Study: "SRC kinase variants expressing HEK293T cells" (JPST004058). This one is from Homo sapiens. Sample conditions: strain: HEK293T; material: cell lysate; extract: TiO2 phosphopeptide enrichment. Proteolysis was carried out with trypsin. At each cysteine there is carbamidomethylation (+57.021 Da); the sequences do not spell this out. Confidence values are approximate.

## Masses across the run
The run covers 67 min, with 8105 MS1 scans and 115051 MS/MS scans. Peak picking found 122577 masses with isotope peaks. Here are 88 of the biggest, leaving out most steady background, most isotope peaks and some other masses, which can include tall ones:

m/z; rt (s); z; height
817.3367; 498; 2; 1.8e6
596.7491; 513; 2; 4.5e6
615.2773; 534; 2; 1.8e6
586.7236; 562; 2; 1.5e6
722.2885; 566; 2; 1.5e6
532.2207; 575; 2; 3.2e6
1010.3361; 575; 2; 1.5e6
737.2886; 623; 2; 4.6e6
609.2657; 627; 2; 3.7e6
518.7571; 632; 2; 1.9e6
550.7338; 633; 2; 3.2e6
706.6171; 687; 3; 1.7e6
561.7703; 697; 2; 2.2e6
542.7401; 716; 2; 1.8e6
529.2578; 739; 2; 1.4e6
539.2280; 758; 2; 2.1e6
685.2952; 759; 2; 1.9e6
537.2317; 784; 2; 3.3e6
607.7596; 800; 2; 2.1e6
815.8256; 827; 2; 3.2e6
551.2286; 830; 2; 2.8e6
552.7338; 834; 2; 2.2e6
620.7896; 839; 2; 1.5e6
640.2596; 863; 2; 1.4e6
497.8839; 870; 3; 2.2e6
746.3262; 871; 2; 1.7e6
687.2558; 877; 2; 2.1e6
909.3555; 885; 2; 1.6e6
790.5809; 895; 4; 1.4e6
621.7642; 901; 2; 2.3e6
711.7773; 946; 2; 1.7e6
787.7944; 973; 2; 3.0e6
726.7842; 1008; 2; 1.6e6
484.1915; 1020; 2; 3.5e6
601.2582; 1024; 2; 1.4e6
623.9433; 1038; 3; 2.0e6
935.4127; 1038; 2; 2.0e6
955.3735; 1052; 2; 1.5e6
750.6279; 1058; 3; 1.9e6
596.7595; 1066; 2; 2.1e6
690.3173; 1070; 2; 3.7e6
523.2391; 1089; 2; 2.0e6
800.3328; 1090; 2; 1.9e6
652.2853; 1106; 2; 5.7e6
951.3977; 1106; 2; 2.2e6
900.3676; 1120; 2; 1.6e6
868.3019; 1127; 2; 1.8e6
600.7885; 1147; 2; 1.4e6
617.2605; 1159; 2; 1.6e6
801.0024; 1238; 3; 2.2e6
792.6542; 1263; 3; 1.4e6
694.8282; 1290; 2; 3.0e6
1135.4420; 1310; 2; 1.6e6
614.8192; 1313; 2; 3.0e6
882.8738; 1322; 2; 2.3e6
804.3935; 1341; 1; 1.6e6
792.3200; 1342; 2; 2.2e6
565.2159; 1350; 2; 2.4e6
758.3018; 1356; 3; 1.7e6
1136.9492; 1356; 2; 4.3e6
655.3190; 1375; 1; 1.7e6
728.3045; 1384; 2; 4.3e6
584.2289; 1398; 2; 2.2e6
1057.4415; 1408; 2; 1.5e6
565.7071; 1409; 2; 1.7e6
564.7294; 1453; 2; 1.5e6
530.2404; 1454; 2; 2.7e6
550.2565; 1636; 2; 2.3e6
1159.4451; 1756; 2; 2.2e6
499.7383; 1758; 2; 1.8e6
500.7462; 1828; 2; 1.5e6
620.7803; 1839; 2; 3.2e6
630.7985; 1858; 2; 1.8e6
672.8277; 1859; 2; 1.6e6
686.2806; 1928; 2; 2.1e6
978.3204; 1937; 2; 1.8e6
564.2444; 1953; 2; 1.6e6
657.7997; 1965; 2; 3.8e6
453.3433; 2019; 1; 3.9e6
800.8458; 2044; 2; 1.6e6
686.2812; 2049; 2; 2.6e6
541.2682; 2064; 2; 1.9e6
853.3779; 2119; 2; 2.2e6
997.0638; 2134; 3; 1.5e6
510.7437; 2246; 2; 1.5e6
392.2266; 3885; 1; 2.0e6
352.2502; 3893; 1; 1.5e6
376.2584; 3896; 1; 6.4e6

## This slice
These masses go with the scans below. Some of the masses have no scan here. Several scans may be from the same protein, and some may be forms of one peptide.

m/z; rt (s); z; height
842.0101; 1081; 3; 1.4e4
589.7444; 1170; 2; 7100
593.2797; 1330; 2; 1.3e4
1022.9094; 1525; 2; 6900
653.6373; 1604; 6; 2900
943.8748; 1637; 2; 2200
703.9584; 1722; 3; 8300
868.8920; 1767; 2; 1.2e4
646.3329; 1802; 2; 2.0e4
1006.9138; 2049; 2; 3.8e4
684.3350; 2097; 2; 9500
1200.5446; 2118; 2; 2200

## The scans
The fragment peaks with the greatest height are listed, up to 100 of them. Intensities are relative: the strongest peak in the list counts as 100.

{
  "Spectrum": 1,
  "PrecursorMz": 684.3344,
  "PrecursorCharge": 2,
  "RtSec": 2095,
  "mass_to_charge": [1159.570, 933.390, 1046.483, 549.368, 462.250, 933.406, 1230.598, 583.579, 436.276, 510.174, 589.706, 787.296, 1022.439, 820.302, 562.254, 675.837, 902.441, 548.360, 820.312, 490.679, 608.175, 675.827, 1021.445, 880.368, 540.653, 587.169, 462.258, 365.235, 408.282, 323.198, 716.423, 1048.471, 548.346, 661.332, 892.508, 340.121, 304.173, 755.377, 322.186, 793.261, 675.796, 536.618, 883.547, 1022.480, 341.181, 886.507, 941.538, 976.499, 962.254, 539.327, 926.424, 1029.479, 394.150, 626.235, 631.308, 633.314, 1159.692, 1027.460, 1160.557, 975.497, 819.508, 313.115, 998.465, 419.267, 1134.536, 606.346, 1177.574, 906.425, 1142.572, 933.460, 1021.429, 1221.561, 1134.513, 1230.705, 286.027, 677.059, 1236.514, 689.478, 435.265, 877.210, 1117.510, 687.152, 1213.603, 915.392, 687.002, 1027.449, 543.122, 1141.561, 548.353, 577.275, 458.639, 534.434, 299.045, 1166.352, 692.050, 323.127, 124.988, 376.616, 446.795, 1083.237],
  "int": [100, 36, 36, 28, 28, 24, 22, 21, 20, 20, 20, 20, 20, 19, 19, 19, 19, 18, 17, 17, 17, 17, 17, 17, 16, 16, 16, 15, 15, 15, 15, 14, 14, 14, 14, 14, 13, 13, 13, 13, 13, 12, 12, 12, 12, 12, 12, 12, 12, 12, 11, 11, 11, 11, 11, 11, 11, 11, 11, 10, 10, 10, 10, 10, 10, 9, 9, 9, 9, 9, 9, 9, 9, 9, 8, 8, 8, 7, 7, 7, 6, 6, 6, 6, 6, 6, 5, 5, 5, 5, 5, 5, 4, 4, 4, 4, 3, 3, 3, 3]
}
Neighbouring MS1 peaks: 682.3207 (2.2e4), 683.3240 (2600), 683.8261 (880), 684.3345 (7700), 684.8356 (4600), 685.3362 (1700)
Explained peaks:
ion	m/z
y9	1159.570
y7	933.390
y8	1046.483
y10	1230.598
b8 iso1	1022.439
y6	820.312
precursor-NH3²⁺	675.827
b8	1021.445
internal IY(ph)DD	587.169
y4	462.258
b3-H2O	304.173
b3	322.186
b7	906.425
b10	1221.561
b9	1134.513
b4	435.265
y7-H2O	915.392
y9-H2O	1141.561
b5	548.353
y5	577.275
Candidate peptides:
1. HALIIY(ph)DDLSK (confident)
Source protein: ATP synthase F(1) complex subunit alpha, mitochondrial (ATP5F1A, P25705)

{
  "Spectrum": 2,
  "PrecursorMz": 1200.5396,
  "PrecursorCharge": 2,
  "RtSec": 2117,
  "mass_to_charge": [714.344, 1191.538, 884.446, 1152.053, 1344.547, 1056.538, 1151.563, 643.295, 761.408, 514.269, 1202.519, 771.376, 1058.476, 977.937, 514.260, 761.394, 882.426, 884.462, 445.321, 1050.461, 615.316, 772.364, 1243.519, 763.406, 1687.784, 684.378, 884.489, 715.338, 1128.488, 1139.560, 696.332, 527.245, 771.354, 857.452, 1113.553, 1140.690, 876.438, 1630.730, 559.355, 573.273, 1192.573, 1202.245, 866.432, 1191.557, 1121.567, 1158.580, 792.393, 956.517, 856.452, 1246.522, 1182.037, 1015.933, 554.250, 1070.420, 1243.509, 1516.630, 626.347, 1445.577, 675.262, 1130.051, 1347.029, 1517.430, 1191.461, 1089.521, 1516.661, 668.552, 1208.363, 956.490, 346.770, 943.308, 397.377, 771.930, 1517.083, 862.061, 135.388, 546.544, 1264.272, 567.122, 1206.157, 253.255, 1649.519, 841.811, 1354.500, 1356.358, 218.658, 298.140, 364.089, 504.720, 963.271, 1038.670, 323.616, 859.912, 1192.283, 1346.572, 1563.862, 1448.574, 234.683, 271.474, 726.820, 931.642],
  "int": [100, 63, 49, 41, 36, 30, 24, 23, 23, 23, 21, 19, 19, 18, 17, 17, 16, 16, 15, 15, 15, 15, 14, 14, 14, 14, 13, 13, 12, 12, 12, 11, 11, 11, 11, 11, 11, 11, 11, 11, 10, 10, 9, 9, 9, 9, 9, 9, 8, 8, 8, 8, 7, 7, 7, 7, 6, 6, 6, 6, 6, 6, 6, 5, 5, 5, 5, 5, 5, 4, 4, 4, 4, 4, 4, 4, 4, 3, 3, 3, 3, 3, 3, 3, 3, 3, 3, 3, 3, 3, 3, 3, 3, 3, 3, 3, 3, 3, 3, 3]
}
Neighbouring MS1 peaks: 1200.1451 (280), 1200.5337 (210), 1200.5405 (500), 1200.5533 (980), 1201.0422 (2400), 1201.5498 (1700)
Explained peaks:
ion	m/z
b9	714.344
precursor-H2O²⁺	1191.538
b11	884.446
y12	1344.547
b13	1056.538
precursor-H3PO4²⁺	1151.563
b8	643.295
y7	761.408
y21²⁺	1058.476
b7	514.260
b14-H2O	1139.560
b9-H2O	696.332
b10	771.354
y8	876.438
y5	559.355
b11-H2O	866.432
a11	856.452
y11	1243.509
y14	1516.630
y13	1445.577
Candidate peptides:
1. AAAASAAEAGIATTGT(ph)EDSDDALLK (confident)
Source protein: 26S proteasome non-ATPase regulatory subunit 4 (PSMD4, P55036) (or a close relative)

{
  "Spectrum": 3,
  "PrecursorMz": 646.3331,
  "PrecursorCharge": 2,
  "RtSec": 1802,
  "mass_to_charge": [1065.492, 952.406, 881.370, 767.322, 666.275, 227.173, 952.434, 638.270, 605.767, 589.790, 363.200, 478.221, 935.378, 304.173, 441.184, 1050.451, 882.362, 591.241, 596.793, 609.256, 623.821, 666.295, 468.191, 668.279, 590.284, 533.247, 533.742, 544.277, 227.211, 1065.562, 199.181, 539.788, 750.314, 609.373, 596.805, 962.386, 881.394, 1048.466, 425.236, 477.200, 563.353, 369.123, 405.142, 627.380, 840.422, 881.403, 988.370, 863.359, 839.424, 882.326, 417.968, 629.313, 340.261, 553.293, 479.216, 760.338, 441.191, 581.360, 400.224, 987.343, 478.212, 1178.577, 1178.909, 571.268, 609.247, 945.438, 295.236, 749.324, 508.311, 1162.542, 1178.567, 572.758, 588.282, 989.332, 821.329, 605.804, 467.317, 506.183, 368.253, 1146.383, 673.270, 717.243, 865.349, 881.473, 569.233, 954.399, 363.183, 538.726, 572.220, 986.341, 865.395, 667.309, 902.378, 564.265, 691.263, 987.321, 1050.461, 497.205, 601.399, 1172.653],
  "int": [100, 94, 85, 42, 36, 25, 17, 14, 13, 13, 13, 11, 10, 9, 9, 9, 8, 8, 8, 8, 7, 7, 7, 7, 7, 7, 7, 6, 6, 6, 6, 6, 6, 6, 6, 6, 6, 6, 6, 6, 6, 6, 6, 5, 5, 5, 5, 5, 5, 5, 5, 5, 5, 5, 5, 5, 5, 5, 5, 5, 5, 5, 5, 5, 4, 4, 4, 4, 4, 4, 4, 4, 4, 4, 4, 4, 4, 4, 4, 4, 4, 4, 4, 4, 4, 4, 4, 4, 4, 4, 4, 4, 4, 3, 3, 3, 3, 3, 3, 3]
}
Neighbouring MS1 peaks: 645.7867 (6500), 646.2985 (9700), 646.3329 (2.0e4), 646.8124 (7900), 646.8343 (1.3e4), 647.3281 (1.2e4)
Explained peaks:
ion	m/z
y10	1065.492
y9	952.406
y8	881.370
y7	767.322
y6	666.275
b2	227.173
y11²⁺	589.790
y9-NH3	935.378
y8²⁺	441.184
y5-H2O	591.241
y5	609.256
y9-NH3²⁺	468.191
y10²⁺	533.247
a2	199.181
y10-NH3	1048.466
internal TGMD	405.142
y8-H2O	863.359
b3	340.261
y4	478.212
y11	1178.577
y7-H2O	749.324
b5-NH3	508.311
y3	363.183
Candidate peptides:
1. ILIANTGMDTDK (confident)
Source protein: T-complex protein 1 subunit beta (CCT2, P78371)

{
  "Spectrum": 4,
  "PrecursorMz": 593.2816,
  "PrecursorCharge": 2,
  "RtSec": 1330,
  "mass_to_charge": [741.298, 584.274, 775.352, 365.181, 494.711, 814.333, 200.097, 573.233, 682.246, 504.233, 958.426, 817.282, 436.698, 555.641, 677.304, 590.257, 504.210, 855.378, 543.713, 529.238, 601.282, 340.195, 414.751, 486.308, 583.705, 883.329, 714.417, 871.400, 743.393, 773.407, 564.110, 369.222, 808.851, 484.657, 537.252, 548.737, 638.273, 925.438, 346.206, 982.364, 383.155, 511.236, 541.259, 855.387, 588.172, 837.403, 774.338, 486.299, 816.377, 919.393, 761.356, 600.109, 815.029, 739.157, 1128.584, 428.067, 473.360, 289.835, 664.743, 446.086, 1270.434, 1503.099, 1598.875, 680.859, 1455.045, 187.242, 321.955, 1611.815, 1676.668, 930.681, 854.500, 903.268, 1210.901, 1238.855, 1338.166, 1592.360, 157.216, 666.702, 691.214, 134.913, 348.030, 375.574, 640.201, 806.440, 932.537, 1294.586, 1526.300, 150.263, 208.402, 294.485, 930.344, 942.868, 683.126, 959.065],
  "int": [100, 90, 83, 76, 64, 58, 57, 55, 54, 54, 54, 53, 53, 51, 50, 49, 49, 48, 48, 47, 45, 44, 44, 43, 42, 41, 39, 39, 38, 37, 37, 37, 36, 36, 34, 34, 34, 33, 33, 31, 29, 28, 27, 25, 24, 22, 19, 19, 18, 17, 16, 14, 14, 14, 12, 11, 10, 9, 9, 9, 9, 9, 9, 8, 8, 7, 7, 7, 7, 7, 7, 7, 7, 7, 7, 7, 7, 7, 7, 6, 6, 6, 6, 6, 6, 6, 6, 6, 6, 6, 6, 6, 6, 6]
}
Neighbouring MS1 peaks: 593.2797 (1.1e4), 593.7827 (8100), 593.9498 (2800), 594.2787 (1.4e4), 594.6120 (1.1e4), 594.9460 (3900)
Explained peaks:
ion	m/z
precursor-H2O²⁺	584.274
y4-NH3	573.233
y8	958.426
y5	677.304
y4	590.257
y7	871.400
y6	774.338
Candidate peptides:
1. LNSPPSSIY(ph)K (probable)
Source protein: Fibronectin type III domain-containing protein 3B (FNDC3B, Q53EP0)

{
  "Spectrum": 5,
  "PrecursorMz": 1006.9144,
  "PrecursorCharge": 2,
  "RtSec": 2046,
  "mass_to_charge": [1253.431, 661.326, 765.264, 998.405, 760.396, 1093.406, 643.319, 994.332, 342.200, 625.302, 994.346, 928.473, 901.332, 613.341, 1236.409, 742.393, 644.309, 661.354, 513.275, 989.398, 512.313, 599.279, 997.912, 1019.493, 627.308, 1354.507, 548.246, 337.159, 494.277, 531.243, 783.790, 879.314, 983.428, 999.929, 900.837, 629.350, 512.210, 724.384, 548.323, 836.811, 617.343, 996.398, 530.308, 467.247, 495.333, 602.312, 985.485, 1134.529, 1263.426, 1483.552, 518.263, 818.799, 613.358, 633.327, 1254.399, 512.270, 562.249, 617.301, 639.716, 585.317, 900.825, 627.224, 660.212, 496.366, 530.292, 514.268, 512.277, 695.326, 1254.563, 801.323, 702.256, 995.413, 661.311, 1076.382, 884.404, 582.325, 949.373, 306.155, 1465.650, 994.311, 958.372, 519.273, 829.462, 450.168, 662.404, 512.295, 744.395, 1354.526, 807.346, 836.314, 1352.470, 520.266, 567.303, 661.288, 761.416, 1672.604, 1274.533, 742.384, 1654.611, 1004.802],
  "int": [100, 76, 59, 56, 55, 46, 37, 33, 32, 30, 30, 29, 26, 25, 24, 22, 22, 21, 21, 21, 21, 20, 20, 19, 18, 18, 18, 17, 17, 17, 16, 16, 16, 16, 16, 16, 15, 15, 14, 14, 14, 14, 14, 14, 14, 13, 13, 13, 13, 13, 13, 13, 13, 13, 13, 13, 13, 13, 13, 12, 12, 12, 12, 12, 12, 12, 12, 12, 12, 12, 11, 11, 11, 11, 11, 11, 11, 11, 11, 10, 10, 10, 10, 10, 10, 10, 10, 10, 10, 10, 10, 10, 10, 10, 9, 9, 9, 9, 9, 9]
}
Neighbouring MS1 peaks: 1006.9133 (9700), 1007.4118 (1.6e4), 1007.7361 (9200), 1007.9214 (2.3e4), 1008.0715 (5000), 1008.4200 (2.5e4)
Explained peaks:
ion	m/z
y9	1253.431
b6	661.326
y5	765.264
precursor-NH3²⁺	998.405
b7	760.396
y8	1093.406
b6-H2O	643.319
y7	994.332
b3	342.200
y14²⁺ iso1	901.332
y9-NH3	1236.409
precursor-H2O²⁺	997.912
b9	1019.493
y12-H2O²⁺	783.790
y6	879.314
y14²⁺	900.837
y13²⁺ iso1	836.811
b10	1134.529
y11	1483.552
a6	633.327
b5-H2O	512.270
y9²⁺	627.224
y4-H2O	660.212
b5	530.292
y8-NH3	1076.382
y2	306.155
y13²⁺	836.314
b7-H2O	742.384
y13-NH3	1654.611
Candidate peptides:
1. VLESTMVCVDNSEY(ph)MR (confident)
Source protein: 26S proteasome non-ATPase regulatory subunit 4 (PSMD4, P55036)

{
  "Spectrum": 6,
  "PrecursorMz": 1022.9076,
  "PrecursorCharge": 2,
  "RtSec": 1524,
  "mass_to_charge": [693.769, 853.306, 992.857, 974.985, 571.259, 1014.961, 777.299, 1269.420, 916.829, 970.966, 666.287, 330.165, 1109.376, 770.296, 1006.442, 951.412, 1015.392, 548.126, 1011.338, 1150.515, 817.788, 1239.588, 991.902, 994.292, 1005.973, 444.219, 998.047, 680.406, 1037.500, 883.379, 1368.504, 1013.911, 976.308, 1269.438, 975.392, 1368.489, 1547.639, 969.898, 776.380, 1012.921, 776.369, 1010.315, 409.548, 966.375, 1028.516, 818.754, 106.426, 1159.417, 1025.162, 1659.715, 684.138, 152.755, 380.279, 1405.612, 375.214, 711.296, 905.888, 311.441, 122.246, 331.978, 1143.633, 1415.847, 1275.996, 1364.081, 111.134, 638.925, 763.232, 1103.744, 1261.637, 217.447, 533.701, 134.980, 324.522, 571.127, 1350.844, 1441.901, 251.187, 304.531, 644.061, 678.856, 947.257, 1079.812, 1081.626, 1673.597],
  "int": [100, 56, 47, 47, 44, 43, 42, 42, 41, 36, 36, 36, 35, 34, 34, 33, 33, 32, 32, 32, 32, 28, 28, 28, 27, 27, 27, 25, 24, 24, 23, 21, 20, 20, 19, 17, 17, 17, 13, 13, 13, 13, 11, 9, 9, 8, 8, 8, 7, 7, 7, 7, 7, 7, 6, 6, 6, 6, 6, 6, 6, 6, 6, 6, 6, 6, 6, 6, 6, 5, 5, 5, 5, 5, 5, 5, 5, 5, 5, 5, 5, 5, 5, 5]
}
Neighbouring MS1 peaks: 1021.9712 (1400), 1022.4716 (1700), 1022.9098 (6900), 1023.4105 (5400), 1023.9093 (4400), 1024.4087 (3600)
Explained peaks:
ion	m/z
y9	1269.420
y14²⁺	916.829
y8	1109.376
b10	1150.515
precursor-H2O²⁺	1013.911
y10	1368.489
b7	776.380
y7	1010.315
y5-H2O	763.232
Candidate peptides:
1. VLESTM(ox)VCVDNSEY(ph)M(ox)R (probable)
Source protein: 26S proteasome non-ATPase regulatory subunit 4 (PSMD4, P55036)

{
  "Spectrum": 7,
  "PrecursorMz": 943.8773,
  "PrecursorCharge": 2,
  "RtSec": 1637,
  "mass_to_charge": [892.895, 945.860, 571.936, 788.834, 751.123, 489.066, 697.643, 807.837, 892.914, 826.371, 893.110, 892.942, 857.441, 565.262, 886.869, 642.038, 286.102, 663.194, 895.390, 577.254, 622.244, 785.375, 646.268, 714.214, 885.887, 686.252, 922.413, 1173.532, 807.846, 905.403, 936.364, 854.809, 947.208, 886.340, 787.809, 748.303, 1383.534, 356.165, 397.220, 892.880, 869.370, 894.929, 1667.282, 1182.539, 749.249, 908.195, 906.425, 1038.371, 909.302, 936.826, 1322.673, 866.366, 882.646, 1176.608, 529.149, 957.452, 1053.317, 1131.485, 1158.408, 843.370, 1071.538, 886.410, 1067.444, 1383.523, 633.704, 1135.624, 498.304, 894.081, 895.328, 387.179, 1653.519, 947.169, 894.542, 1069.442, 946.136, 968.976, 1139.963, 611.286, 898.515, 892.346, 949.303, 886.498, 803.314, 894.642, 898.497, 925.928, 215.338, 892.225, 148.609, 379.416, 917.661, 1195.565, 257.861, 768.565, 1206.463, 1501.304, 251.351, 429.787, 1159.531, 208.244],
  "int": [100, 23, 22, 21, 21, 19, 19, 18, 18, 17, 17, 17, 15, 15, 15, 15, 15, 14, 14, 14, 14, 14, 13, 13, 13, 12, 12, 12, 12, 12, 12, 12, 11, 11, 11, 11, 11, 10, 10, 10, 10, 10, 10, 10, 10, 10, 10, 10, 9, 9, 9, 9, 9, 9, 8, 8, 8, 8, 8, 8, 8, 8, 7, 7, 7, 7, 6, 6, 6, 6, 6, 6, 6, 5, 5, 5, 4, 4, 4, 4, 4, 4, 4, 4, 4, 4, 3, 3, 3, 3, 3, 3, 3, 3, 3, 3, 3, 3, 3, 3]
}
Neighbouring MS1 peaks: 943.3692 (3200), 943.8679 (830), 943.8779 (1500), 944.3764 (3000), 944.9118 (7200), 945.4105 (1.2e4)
Explained peaks:
ion	m/z
b5	577.254
y7	843.370
y9	1067.444
y5	611.286
Candidate peptides:
1. DYINAY(ph)SHTMSEYGR (probable)
Source protein: Syntaxin-18 (STX18, Q9P2W9)

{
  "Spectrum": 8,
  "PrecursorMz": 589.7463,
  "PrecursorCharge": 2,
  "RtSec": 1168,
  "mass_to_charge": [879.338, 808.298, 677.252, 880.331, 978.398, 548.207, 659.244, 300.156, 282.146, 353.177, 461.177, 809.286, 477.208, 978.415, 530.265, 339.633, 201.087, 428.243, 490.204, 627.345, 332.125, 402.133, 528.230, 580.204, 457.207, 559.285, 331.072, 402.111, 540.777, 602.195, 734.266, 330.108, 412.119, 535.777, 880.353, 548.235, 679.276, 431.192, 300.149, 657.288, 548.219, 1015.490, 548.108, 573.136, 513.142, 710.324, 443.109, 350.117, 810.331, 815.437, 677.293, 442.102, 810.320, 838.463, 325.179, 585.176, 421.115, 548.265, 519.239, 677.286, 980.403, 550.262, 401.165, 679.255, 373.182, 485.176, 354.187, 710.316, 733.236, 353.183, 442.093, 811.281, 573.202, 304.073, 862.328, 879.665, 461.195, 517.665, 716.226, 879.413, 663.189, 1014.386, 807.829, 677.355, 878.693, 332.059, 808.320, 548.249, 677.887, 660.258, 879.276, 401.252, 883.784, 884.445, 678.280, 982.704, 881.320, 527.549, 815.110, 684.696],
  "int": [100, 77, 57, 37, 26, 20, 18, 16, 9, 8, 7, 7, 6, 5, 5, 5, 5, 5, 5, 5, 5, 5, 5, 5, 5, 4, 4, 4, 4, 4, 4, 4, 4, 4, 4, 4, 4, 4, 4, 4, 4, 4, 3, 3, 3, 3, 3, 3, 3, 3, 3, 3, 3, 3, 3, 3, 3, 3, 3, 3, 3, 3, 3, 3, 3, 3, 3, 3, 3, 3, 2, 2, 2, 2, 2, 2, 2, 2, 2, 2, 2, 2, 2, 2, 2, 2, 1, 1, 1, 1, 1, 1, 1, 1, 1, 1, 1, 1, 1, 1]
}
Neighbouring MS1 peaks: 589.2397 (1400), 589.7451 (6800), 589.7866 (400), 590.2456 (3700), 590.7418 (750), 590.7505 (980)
Explained peaks:
ion	m/z
y7	879.338
y6	808.298
y5	677.252
y8	978.398
y4	548.207
y5-H2O	659.244
b3	300.156
b3-H2O	282.146
y3	461.177
b2	201.087
internal AME	332.125
internal SY(ph)	331.072
b4-H2O	353.183
Candidate peptides:
1. EAVAMESY(ph)AK (confident)
Source protein: T-complex protein 1 subunit beta (CCT2, P78371)

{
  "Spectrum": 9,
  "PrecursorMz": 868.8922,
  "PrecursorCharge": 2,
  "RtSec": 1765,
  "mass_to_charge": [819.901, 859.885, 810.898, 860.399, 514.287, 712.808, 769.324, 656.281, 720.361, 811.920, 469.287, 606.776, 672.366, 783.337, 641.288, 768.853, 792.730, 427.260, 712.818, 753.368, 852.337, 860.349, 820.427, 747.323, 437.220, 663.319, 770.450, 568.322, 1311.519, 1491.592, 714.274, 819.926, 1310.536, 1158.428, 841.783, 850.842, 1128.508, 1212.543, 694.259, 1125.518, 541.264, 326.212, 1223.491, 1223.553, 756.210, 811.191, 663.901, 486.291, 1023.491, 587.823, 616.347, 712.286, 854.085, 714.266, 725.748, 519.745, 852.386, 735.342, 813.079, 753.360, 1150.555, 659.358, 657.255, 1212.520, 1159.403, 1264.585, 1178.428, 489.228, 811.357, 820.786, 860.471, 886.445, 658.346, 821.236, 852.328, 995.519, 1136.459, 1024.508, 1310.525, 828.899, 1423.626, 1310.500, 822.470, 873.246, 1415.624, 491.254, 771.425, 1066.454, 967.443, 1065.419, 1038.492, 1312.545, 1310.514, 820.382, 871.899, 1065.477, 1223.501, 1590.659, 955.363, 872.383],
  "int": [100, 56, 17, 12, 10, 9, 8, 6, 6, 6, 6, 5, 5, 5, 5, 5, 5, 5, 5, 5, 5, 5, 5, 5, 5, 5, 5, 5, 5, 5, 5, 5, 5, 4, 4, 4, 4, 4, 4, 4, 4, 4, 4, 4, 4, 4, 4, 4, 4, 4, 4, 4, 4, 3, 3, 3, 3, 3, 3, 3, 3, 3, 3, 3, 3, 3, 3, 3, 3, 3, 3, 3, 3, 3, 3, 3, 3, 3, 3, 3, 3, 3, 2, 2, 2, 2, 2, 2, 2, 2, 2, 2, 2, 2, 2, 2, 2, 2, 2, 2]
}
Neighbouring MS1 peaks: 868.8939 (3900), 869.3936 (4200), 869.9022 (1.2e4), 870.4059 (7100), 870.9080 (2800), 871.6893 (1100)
Explained peaks:
ion	m/z
precursor-H3PO4²⁺	819.901
precursor-H2O²⁺	859.885
b5	514.287
y12-H3PO4²⁺	606.776
b7	672.366
y14²⁺	768.853
b4	427.260
y13-H3PO4²⁺	663.319
b14	1491.592
y6	714.274
y12-H3PO4	1212.543
y11-H3PO4	1125.518
y11	1223.491
a5	486.291
b10	1023.491
y10-H3PO4²⁺	519.745
y7-H3PO4	753.360
y5	657.255
b13-H3PO4	1264.585
b9	886.445
a10	995.519
y10	1136.459
y12	1310.525
y13	1423.626
b8	771.425
y9-H3PO4	967.443
y9	1065.419
y10-H3PO4	1038.492
b15	1590.659
Candidate peptides:
1. EALLSSAVDHGS(ph)DEVK (confident)
Source protein: T-complex protein 1 subunit beta (CCT2, P78371)

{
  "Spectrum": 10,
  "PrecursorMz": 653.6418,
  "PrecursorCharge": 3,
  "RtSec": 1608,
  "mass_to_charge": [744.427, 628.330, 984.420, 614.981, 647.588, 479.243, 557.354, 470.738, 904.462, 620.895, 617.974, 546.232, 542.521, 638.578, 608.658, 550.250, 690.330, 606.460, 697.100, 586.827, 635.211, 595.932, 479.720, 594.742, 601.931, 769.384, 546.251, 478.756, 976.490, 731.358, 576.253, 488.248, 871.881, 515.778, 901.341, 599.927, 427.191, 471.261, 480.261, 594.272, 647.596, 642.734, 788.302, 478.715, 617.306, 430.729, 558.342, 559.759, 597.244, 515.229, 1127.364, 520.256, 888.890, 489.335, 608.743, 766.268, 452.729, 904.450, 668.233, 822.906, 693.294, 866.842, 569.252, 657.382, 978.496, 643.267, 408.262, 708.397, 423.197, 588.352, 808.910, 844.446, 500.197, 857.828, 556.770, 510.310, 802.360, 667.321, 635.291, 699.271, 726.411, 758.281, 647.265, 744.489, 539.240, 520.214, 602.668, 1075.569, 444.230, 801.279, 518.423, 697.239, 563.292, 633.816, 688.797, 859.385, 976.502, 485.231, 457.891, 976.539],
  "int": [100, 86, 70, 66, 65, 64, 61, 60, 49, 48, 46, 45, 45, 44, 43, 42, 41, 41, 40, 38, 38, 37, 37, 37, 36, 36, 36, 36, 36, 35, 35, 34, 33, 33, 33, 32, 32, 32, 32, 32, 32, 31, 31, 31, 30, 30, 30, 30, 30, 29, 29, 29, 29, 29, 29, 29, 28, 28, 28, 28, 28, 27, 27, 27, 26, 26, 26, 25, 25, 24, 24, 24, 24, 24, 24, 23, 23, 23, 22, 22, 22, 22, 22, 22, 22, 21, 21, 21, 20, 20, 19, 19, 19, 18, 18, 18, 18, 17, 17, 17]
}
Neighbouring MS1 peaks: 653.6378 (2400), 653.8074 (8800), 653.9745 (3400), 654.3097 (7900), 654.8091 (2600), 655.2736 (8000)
Explained peaks:
ion	m/z
y7	744.427
b8	984.420
b9-H3PO4²⁺	479.243
y8	904.462
b6-H3PO4	690.330
y9²⁺	488.248
b6	788.302
b4	520.256
y8²⁺	452.729
b12-H2O²⁺	693.294
y6	657.382
b3	423.197
y7-H2O	726.411
Candidate peptides:
1. LKT(ph)PST(ph)PVACSTPAQLK (possible)
2. LKT(ph)PS(ph)TPVACSTPAQLK (unlikely)
3. LKTPS(ph)T(ph)PVACSTPAQLK (unlikely)
Source protein: ATPase family AAA domain-containing protein 2 (ATAD2, Q6PL18)

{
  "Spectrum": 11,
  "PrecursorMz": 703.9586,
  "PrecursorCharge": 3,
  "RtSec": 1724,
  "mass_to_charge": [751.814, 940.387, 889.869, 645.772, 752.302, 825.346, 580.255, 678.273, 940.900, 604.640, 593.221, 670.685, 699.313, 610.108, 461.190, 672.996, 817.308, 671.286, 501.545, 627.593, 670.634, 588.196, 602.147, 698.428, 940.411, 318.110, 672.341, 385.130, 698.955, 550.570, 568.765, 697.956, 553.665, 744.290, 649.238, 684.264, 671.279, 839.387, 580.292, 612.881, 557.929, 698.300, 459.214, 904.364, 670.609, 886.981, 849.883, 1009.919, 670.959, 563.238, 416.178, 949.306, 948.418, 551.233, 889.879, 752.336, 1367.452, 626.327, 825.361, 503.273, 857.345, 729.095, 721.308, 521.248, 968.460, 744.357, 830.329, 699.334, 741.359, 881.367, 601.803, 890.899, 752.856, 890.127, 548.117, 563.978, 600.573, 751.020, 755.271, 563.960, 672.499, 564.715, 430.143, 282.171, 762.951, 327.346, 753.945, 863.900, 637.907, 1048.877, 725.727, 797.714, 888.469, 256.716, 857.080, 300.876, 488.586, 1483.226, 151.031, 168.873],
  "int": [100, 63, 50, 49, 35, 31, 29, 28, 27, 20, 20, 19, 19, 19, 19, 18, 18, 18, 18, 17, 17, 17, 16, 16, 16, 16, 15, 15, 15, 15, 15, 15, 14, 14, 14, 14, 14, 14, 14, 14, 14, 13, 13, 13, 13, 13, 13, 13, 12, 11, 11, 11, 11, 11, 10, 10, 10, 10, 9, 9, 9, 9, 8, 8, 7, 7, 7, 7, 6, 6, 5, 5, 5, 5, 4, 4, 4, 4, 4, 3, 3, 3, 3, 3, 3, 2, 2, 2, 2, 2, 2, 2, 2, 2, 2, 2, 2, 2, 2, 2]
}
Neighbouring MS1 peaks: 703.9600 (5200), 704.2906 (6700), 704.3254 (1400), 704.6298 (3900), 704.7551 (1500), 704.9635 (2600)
Explained peaks:
ion	m/z
y11²⁺	751.814
y14²⁺	940.387
y13²⁺	889.869
y9²⁺	645.772
y12²⁺	825.346
b4	461.190
precursor-H2O³⁺	697.956
y6²⁺	459.214
y13-NH3²⁺	881.367
Candidate peptides:
1. TETEFPDEDEETRLY(ph)R (probable)
Source protein: RNA-binding protein 33 (RBM33, Q96EV2)

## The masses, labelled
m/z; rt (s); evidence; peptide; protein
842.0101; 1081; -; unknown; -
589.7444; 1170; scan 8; EAVAMESY(ph)AK; CCT2
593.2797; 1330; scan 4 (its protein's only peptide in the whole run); LNSPPSSIY(ph)K; FNDC3B (rests on one peptide)
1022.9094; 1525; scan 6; VLESTM(ox)VCVDNSEY(ph)M(ox)R; PSMD4
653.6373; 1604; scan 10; LKT(ph)PST(ph)PVACSTPAQLK (site uncertain); ATAD2
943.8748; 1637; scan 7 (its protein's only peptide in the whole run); DYINAY(ph)SHTMSEYGR; STX18 (rests on one peptide)
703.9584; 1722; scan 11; TETEFPDEDEETRLY(ph)R; RBM33
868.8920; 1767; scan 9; EALLSSAVDHGS(ph)DEVK; CCT2
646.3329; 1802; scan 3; ILIANTGMDTDK; CCT2
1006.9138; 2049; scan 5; VLESTMVCVDNSEY(ph)MR; PSMD4
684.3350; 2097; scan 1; HALIIY(ph)DDLSK; ATP5F1A
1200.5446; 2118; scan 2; AAAASAAEAGIATTGT(ph)EDSDDALLK; PSMD4 (or a close relative)

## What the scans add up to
- Scans 2, 5 and 6: 2 peptides of 26S proteasome non-ATPase regulatory subunit 4 (PSMD4, P55036). These scans cover residues 2-17 and 238-262 of its 377 residues. 1 of the peptides could also come from a close relative.
- Scans 3, 8 and 9: 3 peptides of T-complex protein 1 subunit beta (CCT2, P78371). These scans cover residues 139-154, 237-248 and 432-441 of its 535 residues.